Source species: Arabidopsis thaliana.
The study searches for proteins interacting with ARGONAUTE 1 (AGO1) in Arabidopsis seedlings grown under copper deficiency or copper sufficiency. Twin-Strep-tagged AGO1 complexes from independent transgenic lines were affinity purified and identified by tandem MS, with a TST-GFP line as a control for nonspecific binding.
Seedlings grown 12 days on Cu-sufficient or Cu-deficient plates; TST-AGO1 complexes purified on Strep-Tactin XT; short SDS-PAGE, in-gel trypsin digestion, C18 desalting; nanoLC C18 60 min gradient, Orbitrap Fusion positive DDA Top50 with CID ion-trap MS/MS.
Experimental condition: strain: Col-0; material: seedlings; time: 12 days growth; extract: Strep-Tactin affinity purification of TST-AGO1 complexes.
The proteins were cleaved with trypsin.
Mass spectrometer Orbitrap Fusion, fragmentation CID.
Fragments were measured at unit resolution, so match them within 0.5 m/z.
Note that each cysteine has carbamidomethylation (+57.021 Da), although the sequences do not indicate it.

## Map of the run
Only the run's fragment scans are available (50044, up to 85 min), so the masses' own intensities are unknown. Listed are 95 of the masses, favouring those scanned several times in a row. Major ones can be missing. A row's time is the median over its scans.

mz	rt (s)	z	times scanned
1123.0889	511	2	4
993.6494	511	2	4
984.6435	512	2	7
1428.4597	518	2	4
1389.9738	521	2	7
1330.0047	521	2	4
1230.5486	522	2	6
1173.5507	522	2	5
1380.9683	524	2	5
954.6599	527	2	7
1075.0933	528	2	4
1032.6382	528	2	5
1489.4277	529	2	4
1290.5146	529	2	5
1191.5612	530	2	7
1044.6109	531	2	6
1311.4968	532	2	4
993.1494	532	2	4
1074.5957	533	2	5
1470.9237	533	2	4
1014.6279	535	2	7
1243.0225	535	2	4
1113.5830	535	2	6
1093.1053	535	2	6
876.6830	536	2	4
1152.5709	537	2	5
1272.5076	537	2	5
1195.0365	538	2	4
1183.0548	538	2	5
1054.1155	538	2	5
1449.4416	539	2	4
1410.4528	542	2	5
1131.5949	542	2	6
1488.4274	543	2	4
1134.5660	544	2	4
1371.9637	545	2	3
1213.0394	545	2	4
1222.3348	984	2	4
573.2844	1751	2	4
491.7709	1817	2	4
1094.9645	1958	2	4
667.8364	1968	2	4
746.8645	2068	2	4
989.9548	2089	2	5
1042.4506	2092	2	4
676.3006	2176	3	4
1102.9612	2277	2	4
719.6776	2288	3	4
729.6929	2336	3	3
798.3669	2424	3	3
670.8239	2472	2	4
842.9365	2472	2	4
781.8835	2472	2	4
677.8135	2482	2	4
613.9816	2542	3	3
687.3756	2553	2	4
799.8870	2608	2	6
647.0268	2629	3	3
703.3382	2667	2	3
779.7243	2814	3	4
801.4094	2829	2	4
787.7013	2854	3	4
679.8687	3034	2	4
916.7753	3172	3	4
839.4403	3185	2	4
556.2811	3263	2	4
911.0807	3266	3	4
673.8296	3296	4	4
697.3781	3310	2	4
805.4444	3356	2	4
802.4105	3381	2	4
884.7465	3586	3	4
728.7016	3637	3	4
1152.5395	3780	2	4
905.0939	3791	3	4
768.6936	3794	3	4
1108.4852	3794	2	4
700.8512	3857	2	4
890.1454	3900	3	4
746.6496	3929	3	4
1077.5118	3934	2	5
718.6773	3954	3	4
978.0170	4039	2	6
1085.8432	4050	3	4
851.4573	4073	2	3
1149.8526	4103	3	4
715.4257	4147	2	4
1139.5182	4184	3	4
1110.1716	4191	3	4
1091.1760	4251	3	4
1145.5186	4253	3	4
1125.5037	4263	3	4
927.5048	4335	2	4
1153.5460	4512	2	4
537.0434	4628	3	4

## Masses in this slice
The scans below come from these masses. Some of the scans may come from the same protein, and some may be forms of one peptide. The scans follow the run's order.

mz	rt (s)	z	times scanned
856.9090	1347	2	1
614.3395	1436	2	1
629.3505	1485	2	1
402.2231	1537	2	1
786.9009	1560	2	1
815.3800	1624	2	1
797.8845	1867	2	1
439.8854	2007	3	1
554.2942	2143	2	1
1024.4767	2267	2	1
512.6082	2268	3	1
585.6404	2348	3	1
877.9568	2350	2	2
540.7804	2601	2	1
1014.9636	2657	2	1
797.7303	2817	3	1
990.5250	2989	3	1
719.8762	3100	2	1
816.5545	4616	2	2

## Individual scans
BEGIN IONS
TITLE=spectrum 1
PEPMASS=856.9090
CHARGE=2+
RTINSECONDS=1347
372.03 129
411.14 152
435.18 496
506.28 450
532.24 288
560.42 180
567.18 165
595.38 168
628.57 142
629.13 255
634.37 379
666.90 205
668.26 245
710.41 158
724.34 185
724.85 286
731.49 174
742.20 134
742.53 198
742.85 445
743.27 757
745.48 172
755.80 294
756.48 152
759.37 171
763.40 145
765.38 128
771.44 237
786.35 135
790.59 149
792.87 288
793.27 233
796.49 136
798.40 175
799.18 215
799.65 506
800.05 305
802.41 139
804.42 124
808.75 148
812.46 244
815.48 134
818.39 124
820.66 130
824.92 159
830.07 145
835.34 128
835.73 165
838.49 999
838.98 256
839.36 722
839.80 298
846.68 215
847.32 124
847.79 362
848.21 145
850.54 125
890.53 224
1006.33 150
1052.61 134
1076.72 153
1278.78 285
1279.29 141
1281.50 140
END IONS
Peak identities: 435.18 -> y3, 506.28 -> y4, 634.37 -> y5, 763.40 -> y6, 850.54 -> y7, 1278.78 -> b12, 745.48 -> y6-H2O, 847.79 -> prec-H2O++
Shortlist:
1. TTSETTNQSEKAPYR (confidence 90%)
Source protein: Auxilin-related protein 1 (AUXI1, Q9SU08)

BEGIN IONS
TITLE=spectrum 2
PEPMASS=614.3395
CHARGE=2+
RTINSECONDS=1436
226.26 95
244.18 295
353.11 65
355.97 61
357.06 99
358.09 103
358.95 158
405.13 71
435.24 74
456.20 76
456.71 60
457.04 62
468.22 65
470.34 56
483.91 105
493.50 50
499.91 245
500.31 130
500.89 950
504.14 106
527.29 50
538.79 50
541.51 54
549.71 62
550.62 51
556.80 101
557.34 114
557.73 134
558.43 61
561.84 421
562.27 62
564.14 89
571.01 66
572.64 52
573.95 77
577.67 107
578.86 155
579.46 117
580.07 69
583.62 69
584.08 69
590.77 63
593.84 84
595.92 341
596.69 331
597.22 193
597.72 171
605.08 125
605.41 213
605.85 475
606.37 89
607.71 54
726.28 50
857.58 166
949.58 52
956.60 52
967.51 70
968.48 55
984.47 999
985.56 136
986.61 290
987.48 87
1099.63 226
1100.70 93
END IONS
Peak identities: 244.18 -> y2, 357.06 -> y3, 857.58 -> y8, 986.61 -> y9, 1099.63 -> y10, 984.47 -> b9, 226.26 -> y2-H2O, 967.51 -> b9-NH3, 956.60 -> a9, 605.41 -> prec-H2O++, 985.56 -> b9 M+1, 987.48 -> y9 M+1, 1100.70 -> y10 M+1
Shortlist:
1. KLEGQSNNIPK (confidence 99%)
Source protein: Peroxisomal membrane protein PEX14 (PEX14, Q9FXT6)

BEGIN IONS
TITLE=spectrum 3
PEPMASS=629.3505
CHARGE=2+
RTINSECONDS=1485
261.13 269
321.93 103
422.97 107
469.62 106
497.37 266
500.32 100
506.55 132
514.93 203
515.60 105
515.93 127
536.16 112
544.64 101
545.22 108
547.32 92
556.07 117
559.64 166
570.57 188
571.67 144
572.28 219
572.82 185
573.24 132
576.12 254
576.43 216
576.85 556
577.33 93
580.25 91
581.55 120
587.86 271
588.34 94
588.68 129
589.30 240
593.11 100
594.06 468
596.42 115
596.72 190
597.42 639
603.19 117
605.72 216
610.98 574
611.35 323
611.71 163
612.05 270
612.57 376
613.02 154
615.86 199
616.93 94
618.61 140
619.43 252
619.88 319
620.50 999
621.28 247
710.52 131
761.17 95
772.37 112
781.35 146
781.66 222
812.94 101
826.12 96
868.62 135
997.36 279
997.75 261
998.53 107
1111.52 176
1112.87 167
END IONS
Peak identities: 261.13 -> y2, 497.37 -> b5, 596.42 -> b6, 710.52 -> b7, 781.66 -> b8, 868.62 -> b9, 997.75 -> b10, 1111.52 -> b11, 620.50 -> prec-H2O++
Shortlist:
1. RAGVIVNASENK (confidence 99%)
Source protein: DNA-damage-repair/toleration protein 111 (DRT111, P42698)

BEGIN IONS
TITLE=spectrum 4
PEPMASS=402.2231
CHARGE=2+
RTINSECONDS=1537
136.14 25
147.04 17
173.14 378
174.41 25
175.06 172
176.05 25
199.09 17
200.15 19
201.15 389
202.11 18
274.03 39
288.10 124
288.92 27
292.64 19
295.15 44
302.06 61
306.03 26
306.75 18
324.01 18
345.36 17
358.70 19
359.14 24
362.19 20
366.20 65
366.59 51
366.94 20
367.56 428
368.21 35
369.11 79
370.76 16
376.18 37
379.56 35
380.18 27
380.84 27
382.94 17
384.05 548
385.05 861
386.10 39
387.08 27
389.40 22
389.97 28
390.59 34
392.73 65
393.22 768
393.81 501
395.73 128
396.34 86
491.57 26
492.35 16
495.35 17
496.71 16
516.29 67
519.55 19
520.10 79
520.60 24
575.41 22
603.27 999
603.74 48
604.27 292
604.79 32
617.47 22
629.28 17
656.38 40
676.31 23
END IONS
Peak identities: 175.06 -> y1, 603.27 -> y5, 201.15 -> b2, 173.14 -> a2, 288.10 -> b3 or y2, 393.22 -> prec-H2O++
Shortlist:
1. SLSNNIR (confidence 30%)
2. something unlisted (confidence 70%)
Source protein: Peroxisomal membrane protein PEX14 (PEX14, Q9FXT6), if the peptide is right

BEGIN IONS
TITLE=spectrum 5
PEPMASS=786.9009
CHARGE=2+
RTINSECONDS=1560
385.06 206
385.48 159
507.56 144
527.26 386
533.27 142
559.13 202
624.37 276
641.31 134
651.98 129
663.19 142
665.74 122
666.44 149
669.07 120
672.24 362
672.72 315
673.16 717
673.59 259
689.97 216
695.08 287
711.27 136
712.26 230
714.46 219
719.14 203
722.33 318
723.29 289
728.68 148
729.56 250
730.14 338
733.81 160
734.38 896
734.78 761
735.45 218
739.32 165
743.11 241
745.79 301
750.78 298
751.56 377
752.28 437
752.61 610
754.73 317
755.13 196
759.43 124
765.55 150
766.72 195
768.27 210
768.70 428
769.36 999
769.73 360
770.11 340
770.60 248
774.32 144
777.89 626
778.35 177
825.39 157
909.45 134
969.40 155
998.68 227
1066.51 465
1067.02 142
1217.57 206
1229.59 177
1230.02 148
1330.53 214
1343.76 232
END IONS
Peak identities: 769.36 -> y6, 385.48 -> y6++, 969.40 -> y8, 1066.51 -> y9, 1229.59 -> y10, 1343.76 -> y11, 672.24 -> y11++, 777.89 -> prec-H2O++
Shortlist:
1. TKNYPTVSEDYKK (confidence 90%)
Source protein: L-ascorbate peroxidase 1, cytosolic (APX1, Q05431)

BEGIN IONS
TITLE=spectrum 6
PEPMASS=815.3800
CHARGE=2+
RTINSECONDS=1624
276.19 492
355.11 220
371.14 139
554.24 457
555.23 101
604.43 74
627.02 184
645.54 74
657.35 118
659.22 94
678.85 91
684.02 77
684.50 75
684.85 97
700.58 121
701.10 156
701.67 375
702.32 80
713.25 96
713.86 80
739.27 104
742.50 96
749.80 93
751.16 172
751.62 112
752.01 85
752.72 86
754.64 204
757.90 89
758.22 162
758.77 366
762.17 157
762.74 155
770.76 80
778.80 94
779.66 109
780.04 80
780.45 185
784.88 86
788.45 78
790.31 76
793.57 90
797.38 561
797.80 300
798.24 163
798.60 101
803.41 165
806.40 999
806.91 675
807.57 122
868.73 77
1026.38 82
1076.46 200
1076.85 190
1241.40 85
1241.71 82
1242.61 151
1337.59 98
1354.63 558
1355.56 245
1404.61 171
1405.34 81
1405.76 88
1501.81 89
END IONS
Peak identities: 276.19 -> y2, 554.24 -> y4, 1026.38 -> y9, 1404.61 -> y12, 1501.81 -> y13, 751.62 -> y13++, 604.43 -> b5, 1076.46 -> b10, 1354.63 -> b12, 742.50 -> y13-H2O++, 371.14 -> b3-H2O, 1337.59 -> b12-NH3, 806.40 -> prec-H2O++, 555.23 -> y4 M+1, 1355.56 -> b12 M+1
Shortlist:
1. KPYTNGSNVDYDTR (confidence 90%)
Source protein: Peroxisomal membrane protein PEX14 (PEX14, Q9FXT6)

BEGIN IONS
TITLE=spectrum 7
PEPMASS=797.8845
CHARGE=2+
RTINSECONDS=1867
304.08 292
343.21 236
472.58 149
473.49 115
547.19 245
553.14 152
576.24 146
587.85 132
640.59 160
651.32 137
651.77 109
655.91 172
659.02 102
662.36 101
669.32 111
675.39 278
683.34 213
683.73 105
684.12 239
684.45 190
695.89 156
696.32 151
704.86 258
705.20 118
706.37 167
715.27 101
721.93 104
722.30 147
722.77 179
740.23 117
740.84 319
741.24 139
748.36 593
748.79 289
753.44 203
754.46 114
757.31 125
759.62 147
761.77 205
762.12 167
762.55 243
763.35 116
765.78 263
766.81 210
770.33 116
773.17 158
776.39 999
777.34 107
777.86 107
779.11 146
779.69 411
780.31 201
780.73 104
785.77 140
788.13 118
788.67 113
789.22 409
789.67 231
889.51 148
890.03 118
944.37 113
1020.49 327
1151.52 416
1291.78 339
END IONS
Peak identities: 304.08 -> y2, 547.19 -> y4, 675.39 -> y5, 776.39 -> y6, 889.51 -> y7, 1020.49 -> y8, 1151.52 -> y9, 576.24 -> y9++, 704.86 -> y11++, 748.36 -> y12++, 706.37 -> b6, 789.22 -> prec-H2O++, 777.34 -> y6 M+1
Shortlist:
1. VSQEMMITKNEER (confidence 99%)
Source protein: Peroxisomal membrane protein PEX14 (PEX14, Q9FXT6)

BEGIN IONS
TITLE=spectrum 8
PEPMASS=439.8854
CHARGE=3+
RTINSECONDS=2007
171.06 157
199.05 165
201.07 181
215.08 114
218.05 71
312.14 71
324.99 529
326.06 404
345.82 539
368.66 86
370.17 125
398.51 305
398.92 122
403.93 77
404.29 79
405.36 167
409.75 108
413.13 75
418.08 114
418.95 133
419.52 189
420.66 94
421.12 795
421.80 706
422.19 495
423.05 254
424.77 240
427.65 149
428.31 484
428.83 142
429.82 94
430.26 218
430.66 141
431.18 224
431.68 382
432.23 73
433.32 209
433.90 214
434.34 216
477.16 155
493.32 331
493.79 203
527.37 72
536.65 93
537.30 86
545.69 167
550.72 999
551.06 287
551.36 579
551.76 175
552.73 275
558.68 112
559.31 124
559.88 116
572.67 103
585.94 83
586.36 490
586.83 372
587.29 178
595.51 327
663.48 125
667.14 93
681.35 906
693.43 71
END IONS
Peak identities: 424.77 -> y7++, 493.32 -> y8++, 421.12 -> y10+++, 370.17 -> b6++, 427.65 -> b7++, 477.16 -> b8++, 586.36 -> b10++, 550.72 -> b9++ or y9++
Shortlist:
1. GCDHLRDVFAK (confidence 99%)
Source protein: L-ascorbate peroxidase 1, cytosolic (APX1, Q05431)

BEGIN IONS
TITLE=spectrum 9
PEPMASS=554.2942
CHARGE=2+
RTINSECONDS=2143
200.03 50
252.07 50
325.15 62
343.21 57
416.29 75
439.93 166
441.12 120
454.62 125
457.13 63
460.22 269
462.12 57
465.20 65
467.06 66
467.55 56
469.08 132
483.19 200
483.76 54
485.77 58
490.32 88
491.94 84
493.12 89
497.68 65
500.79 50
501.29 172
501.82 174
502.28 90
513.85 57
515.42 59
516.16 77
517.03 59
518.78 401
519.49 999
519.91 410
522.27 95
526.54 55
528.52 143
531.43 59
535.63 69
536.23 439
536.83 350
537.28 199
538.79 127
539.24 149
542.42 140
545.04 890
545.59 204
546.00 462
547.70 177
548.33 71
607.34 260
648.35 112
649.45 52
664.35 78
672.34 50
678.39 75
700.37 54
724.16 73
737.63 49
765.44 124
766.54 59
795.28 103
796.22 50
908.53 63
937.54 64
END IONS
Peak identities: 460.22 -> y4, 607.34 -> y5, 678.39 -> y6, 765.44 -> y7, 937.54 -> y9, 518.78 -> y10++, 343.21 -> b4, 501.29 -> b6, 648.35 -> b7, 325.15 -> b4-H2O, 483.19 -> b6-H2O, 545.04 -> prec-H2O++, 649.45 -> b7 M+1, 766.54 -> y7 M+1
Shortlist:
1. AVTASAFPSTR (confidence 99%)
Source protein: E3 ubiquitin-protein ligase MBR2 (MBR2, O49500)

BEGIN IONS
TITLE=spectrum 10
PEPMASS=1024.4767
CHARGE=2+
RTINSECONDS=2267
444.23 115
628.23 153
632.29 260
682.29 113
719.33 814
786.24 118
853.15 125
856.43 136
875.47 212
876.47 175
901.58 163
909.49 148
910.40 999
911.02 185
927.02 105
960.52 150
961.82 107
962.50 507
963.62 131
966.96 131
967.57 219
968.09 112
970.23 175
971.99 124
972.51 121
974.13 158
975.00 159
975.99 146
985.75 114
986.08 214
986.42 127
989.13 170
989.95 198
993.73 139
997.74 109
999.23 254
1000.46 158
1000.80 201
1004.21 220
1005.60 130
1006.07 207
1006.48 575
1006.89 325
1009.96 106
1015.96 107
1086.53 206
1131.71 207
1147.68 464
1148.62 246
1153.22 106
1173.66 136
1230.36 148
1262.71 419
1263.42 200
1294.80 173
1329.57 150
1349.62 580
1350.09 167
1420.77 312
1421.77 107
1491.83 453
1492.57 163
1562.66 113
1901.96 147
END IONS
Peak identities: 632.29 -> y5, 719.33 -> y6, 875.47 -> y8, 962.50 -> y9, 1147.68 -> y11, 1262.71 -> y12, 1349.62 -> y13, 1420.77 -> y14, 1491.83 -> y15, 1562.66 -> y16, 910.40 -> y18++, 628.23 -> b6, 786.24 -> b8, 1086.53 -> b11, 1173.66 -> b12, 1230.36 -> b13, 1329.57 -> b14, 1901.96 -> b19, 682.29 -> b7-NH3, 901.58 -> b9 or y18-H2O++, 963.62 -> y9 M+1, 1148.62 -> y11 M+1, 1421.77 -> y14 M+1
Shortlist:
1. IDQEAAASDGQSGVSDELQK (confidence 99%)
Source protein: Peroxisomal membrane protein PEX14 (PEX14, Q9FXT6)

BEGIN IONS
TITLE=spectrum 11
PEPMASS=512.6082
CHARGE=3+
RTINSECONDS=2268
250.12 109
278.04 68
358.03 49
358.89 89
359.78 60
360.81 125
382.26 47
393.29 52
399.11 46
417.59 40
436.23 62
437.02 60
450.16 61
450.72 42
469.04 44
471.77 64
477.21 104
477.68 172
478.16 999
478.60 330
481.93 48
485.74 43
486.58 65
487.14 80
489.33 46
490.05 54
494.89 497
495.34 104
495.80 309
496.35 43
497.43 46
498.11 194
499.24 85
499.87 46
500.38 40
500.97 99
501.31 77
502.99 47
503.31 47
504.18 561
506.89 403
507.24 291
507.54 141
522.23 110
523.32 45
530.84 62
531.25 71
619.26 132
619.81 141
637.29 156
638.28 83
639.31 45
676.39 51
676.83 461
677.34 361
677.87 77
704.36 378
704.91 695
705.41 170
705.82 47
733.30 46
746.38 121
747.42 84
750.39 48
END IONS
Peak identities: 393.29 -> y3, 522.23 -> y4, 637.29 -> y5, 750.39 -> y6, 704.36 -> y12++, 619.26 -> y10++ or y5-H2O, 506.89 -> prec-H2O+++, 523.32 -> y4 M+1, 638.28 -> y5 M+1
Shortlist:
1. KGLTKEEIDEAFR (confidence 98%)
Source protein: Peroxisomal membrane protein PEX14 (PEX14, Q9FXT6)

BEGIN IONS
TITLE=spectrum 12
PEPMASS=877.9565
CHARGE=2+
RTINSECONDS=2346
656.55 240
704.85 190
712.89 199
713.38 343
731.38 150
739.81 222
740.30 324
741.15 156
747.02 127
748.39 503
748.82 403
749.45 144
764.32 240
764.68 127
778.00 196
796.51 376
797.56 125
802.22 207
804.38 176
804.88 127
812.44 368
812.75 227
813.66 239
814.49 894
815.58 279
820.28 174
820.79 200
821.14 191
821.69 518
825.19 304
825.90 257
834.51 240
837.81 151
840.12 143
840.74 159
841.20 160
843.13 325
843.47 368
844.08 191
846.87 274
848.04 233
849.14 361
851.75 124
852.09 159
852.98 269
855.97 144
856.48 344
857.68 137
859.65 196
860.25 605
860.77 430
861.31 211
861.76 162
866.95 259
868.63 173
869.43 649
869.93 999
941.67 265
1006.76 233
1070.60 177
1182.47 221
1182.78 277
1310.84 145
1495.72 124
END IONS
Peak identities: 814.49 -> y7, 821.14 -> y14++, 941.67 -> b8, 1182.78 -> b10, 1310.84 -> b11, 1495.72 -> b13, 869.43 -> prec-H2O++, 869.93 -> prec-NH3++, 815.58 -> y7 M+1
Shortlist:
1. NSEPIREDQIQNAIK (confidence 99%)
Source protein: Peroxisomal membrane protein PEX14 (PEX14, Q9FXT6)

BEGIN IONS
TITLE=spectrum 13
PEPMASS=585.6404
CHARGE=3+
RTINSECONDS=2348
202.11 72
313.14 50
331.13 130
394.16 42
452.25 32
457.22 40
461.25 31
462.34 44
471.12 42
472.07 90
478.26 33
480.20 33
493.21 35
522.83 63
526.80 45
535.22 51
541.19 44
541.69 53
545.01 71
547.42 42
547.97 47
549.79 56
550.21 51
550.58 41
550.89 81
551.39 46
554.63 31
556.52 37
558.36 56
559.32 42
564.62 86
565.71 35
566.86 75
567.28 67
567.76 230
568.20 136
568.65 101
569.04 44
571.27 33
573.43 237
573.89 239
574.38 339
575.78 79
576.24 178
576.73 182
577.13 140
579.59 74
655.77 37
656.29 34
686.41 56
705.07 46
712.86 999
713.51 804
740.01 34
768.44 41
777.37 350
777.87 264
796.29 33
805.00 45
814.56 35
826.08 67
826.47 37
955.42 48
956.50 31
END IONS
Peak identities: 573.43 -> y5, 686.41 -> y6, 814.56 -> y7, 777.37 -> y13++, 202.11 -> b2, 541.19 -> b5, 826.47 -> b7, 805.00 -> b14++, 331.13 -> b3 or y3, 712.86 -> y12++ or b12++
Shortlist:
1. NSEPIREDQIQNAIK (confidence 99%)
Source protein: Peroxisomal membrane protein PEX14 (PEX14, Q9FXT6)

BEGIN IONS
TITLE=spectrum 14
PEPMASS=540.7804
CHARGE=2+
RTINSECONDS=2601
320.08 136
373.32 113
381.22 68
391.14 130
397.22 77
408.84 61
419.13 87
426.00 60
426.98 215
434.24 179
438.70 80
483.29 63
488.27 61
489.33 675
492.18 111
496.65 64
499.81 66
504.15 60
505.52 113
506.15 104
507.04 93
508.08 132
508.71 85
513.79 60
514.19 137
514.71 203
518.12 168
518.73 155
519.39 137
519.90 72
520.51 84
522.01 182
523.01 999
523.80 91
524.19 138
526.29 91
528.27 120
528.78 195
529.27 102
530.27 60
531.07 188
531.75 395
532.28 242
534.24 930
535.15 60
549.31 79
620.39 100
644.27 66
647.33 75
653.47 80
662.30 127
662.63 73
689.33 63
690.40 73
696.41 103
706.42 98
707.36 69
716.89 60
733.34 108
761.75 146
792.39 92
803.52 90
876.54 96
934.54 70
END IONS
Peak identities: 434.24 -> y3, 549.31 -> y4, 662.30 -> y5, 381.22 -> y6++, 876.54 -> y7, 438.70 -> y7++, 320.08 -> b3, 419.13 -> b4, 647.33 -> b6, 803.52 -> b7, 934.54 -> b8, 644.27 -> y5-H2O, 514.19 -> b5-H2O, 531.75 -> prec-H2O++
Shortlist:
1. GFDVIDRMK (confidence 99%)
Source protein: Peroxidase 23 (PER23, O80912)

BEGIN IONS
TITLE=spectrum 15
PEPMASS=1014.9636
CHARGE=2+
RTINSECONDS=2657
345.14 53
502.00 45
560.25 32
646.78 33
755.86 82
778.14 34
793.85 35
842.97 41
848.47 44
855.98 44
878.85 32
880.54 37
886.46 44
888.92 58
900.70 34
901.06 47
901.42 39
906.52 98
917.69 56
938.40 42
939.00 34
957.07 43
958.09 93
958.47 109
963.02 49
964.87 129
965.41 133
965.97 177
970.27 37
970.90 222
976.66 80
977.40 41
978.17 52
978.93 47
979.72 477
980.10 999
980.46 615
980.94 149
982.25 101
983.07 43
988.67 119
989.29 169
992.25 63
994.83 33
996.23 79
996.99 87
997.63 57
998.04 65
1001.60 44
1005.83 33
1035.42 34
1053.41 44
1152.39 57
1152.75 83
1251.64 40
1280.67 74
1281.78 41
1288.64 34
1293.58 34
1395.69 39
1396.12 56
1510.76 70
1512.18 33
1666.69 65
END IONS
Peak identities: 976.66 -> y10, 1251.64 -> y12, 906.52 -> b7, 1152.75 -> b9, 1280.67 -> b10, 1395.69 -> b11, 958.47 -> y10-H2O, 1281.78 -> b10 M+1
Shortlist:
1. SREEFEKFVQDDSSPASA (confidence 90%)
Source protein: Protein AIG2 A (AIG2A, P54121)

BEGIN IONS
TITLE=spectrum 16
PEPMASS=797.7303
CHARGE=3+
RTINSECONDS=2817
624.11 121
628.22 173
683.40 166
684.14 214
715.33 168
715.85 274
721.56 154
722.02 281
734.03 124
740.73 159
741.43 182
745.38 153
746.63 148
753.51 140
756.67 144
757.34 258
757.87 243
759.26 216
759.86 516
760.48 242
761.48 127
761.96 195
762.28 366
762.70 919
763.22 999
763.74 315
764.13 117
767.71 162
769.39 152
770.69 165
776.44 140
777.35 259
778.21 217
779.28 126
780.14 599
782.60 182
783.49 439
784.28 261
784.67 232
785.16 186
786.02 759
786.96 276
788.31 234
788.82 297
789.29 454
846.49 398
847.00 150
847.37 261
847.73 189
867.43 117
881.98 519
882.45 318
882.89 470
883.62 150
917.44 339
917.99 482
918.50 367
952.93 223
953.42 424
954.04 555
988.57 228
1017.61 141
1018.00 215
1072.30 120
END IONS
Peak identities: 745.38 -> y14++, 846.49 -> y16++, 881.98 -> y17++, 917.44 -> y18++, 953.42 -> y19++, 1017.61 -> y20++, 759.86 -> y22+++, 628.22 -> b6, 1072.30 -> b21++
Shortlist:
1. IDQEAAASDGQSGVSDELQKITK at M+1 (confidence 90%)
Source protein: Peroxisomal membrane protein PEX14 (PEX14, Q9FXT6)

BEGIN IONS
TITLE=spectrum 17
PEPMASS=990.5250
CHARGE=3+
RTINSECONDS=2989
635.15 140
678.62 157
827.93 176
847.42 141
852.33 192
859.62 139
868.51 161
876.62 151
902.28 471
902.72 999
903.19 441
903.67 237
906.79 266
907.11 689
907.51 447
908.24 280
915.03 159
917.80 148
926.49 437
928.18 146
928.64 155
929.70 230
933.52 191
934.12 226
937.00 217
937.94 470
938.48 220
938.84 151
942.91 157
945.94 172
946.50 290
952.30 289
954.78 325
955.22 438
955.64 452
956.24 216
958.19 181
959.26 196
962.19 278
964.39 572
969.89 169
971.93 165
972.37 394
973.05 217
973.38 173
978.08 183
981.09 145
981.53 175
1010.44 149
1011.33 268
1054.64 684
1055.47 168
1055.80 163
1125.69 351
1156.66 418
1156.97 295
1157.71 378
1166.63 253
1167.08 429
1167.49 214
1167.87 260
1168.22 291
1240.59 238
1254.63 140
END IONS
Peak identities: 859.62 -> y9, 972.37 -> y10, 1156.66 -> y12, 678.62 -> y14++, 907.11 -> b16++, 955.64 -> b17++
Shortlist:
1. IMLEEETDPLKKADAKPSLAEEAVAAAK at M+1 (confidence 40%)
2. something unlisted (confidence 60%)
Source protein: Peroxisomal membrane protein PEX14 (PEX14, Q9FXT6), if the peptide is right

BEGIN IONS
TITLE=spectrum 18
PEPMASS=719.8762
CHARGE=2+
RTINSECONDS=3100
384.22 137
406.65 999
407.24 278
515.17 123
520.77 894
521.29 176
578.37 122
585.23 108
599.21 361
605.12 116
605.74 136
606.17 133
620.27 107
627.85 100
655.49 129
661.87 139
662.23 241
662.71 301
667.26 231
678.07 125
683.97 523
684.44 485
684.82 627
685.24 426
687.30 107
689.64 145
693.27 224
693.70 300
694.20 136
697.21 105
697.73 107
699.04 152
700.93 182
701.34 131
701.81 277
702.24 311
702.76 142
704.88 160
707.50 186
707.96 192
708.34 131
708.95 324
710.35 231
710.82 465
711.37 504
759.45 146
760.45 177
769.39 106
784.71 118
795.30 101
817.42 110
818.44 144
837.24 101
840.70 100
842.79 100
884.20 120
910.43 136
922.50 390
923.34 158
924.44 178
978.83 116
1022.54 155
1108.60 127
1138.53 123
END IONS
Peak identities: 599.21 -> y5, 406.65 -> y7++, 520.77 -> y9++, 578.37 -> y10++, 627.85 -> y11++, 684.82 -> y12++, 910.43 -> y8-NH3, 1022.54 -> y9-H2O, 710.82 -> prec-H2O++
Shortlist:
1. ALVDLDGRYFGGR (confidence 99%)
Source protein: DNA-damage-repair/toleration protein 111 (DRT111, P42698)

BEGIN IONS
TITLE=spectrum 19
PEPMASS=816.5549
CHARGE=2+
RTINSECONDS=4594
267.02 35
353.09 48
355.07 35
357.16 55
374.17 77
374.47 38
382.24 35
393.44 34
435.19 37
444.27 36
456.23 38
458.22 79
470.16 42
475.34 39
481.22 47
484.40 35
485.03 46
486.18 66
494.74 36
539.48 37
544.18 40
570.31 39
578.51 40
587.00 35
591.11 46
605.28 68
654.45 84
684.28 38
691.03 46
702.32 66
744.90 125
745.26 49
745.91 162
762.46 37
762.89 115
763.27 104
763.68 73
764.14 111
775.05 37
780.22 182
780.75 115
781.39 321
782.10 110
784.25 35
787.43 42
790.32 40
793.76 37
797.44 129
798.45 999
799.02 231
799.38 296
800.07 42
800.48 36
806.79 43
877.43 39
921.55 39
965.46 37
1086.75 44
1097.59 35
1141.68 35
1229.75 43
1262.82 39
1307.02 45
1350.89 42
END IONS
Peak identities: -
Shortlist: no confident match

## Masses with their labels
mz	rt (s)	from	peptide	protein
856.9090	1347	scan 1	TTSETTNQSEKAPYR	AUXI1
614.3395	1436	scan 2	KLEGQSNNIPK	PEX14
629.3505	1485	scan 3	RAGVIVNASENK	DRT111
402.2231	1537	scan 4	SLSNNIR (only a guess)	PEX14, if the peptide is right
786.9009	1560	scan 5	TKNYPTVSEDYKK	APX1
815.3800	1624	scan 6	KPYTNGSNVDYDTR	PEX14
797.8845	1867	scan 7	VSQEMMITKNEER	PEX14
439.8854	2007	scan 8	GCDHLRDVFAK	APX1
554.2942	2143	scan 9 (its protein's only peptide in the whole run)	AVTASAFPSTR	MBR2 (rests on one peptide)
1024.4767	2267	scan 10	IDQEAAASDGQSGVSDELQK	PEX14
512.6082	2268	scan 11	KGLTKEEIDEAFR	PEX14
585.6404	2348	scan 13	NSEPIREDQIQNAIK	PEX14
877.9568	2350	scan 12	NSEPIREDQIQNAIK	PEX14
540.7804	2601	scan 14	GFDVIDRMK	PER23
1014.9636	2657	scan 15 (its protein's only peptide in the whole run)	SREEFEKFVQDDSSPASA	AIG2A (rests on one peptide)
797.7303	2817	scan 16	IDQEAAASDGQSGVSDELQKITK at M+1	PEX14
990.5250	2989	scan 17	IMLEEETDPLKKADAKPSLAEEAVAAAK at M+1 (only a guess)	PEX14, if the peptide is right
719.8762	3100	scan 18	ALVDLDGRYFGGR	DRT111
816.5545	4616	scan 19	unassigned	-

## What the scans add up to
- Scans 2, 6, 7, 10, 11, 12, 13 and 16: 7 peptides of Peroxisomal membrane protein PEX14 (PEX14, Q9FXT6). These scans cover residues 49-63, 85-97, 227-239, 265-275, 293-306 and 454-476 of its 507 residues. Scans 4 and 17 may belong here too.
- Scans 3 and 18: 2 peptides of DNA-damage-repair/toleration protein 111 (DRT111, P42698). These scans cover residues 252-263 and 348-360 of its 387 residues.
- Scans 5 and 8: 2 peptides of L-ascorbate peroxidase 1, cytosolic (APX1, Q05431). These scans cover residues 2-14 and 137-147 of its 250 residues.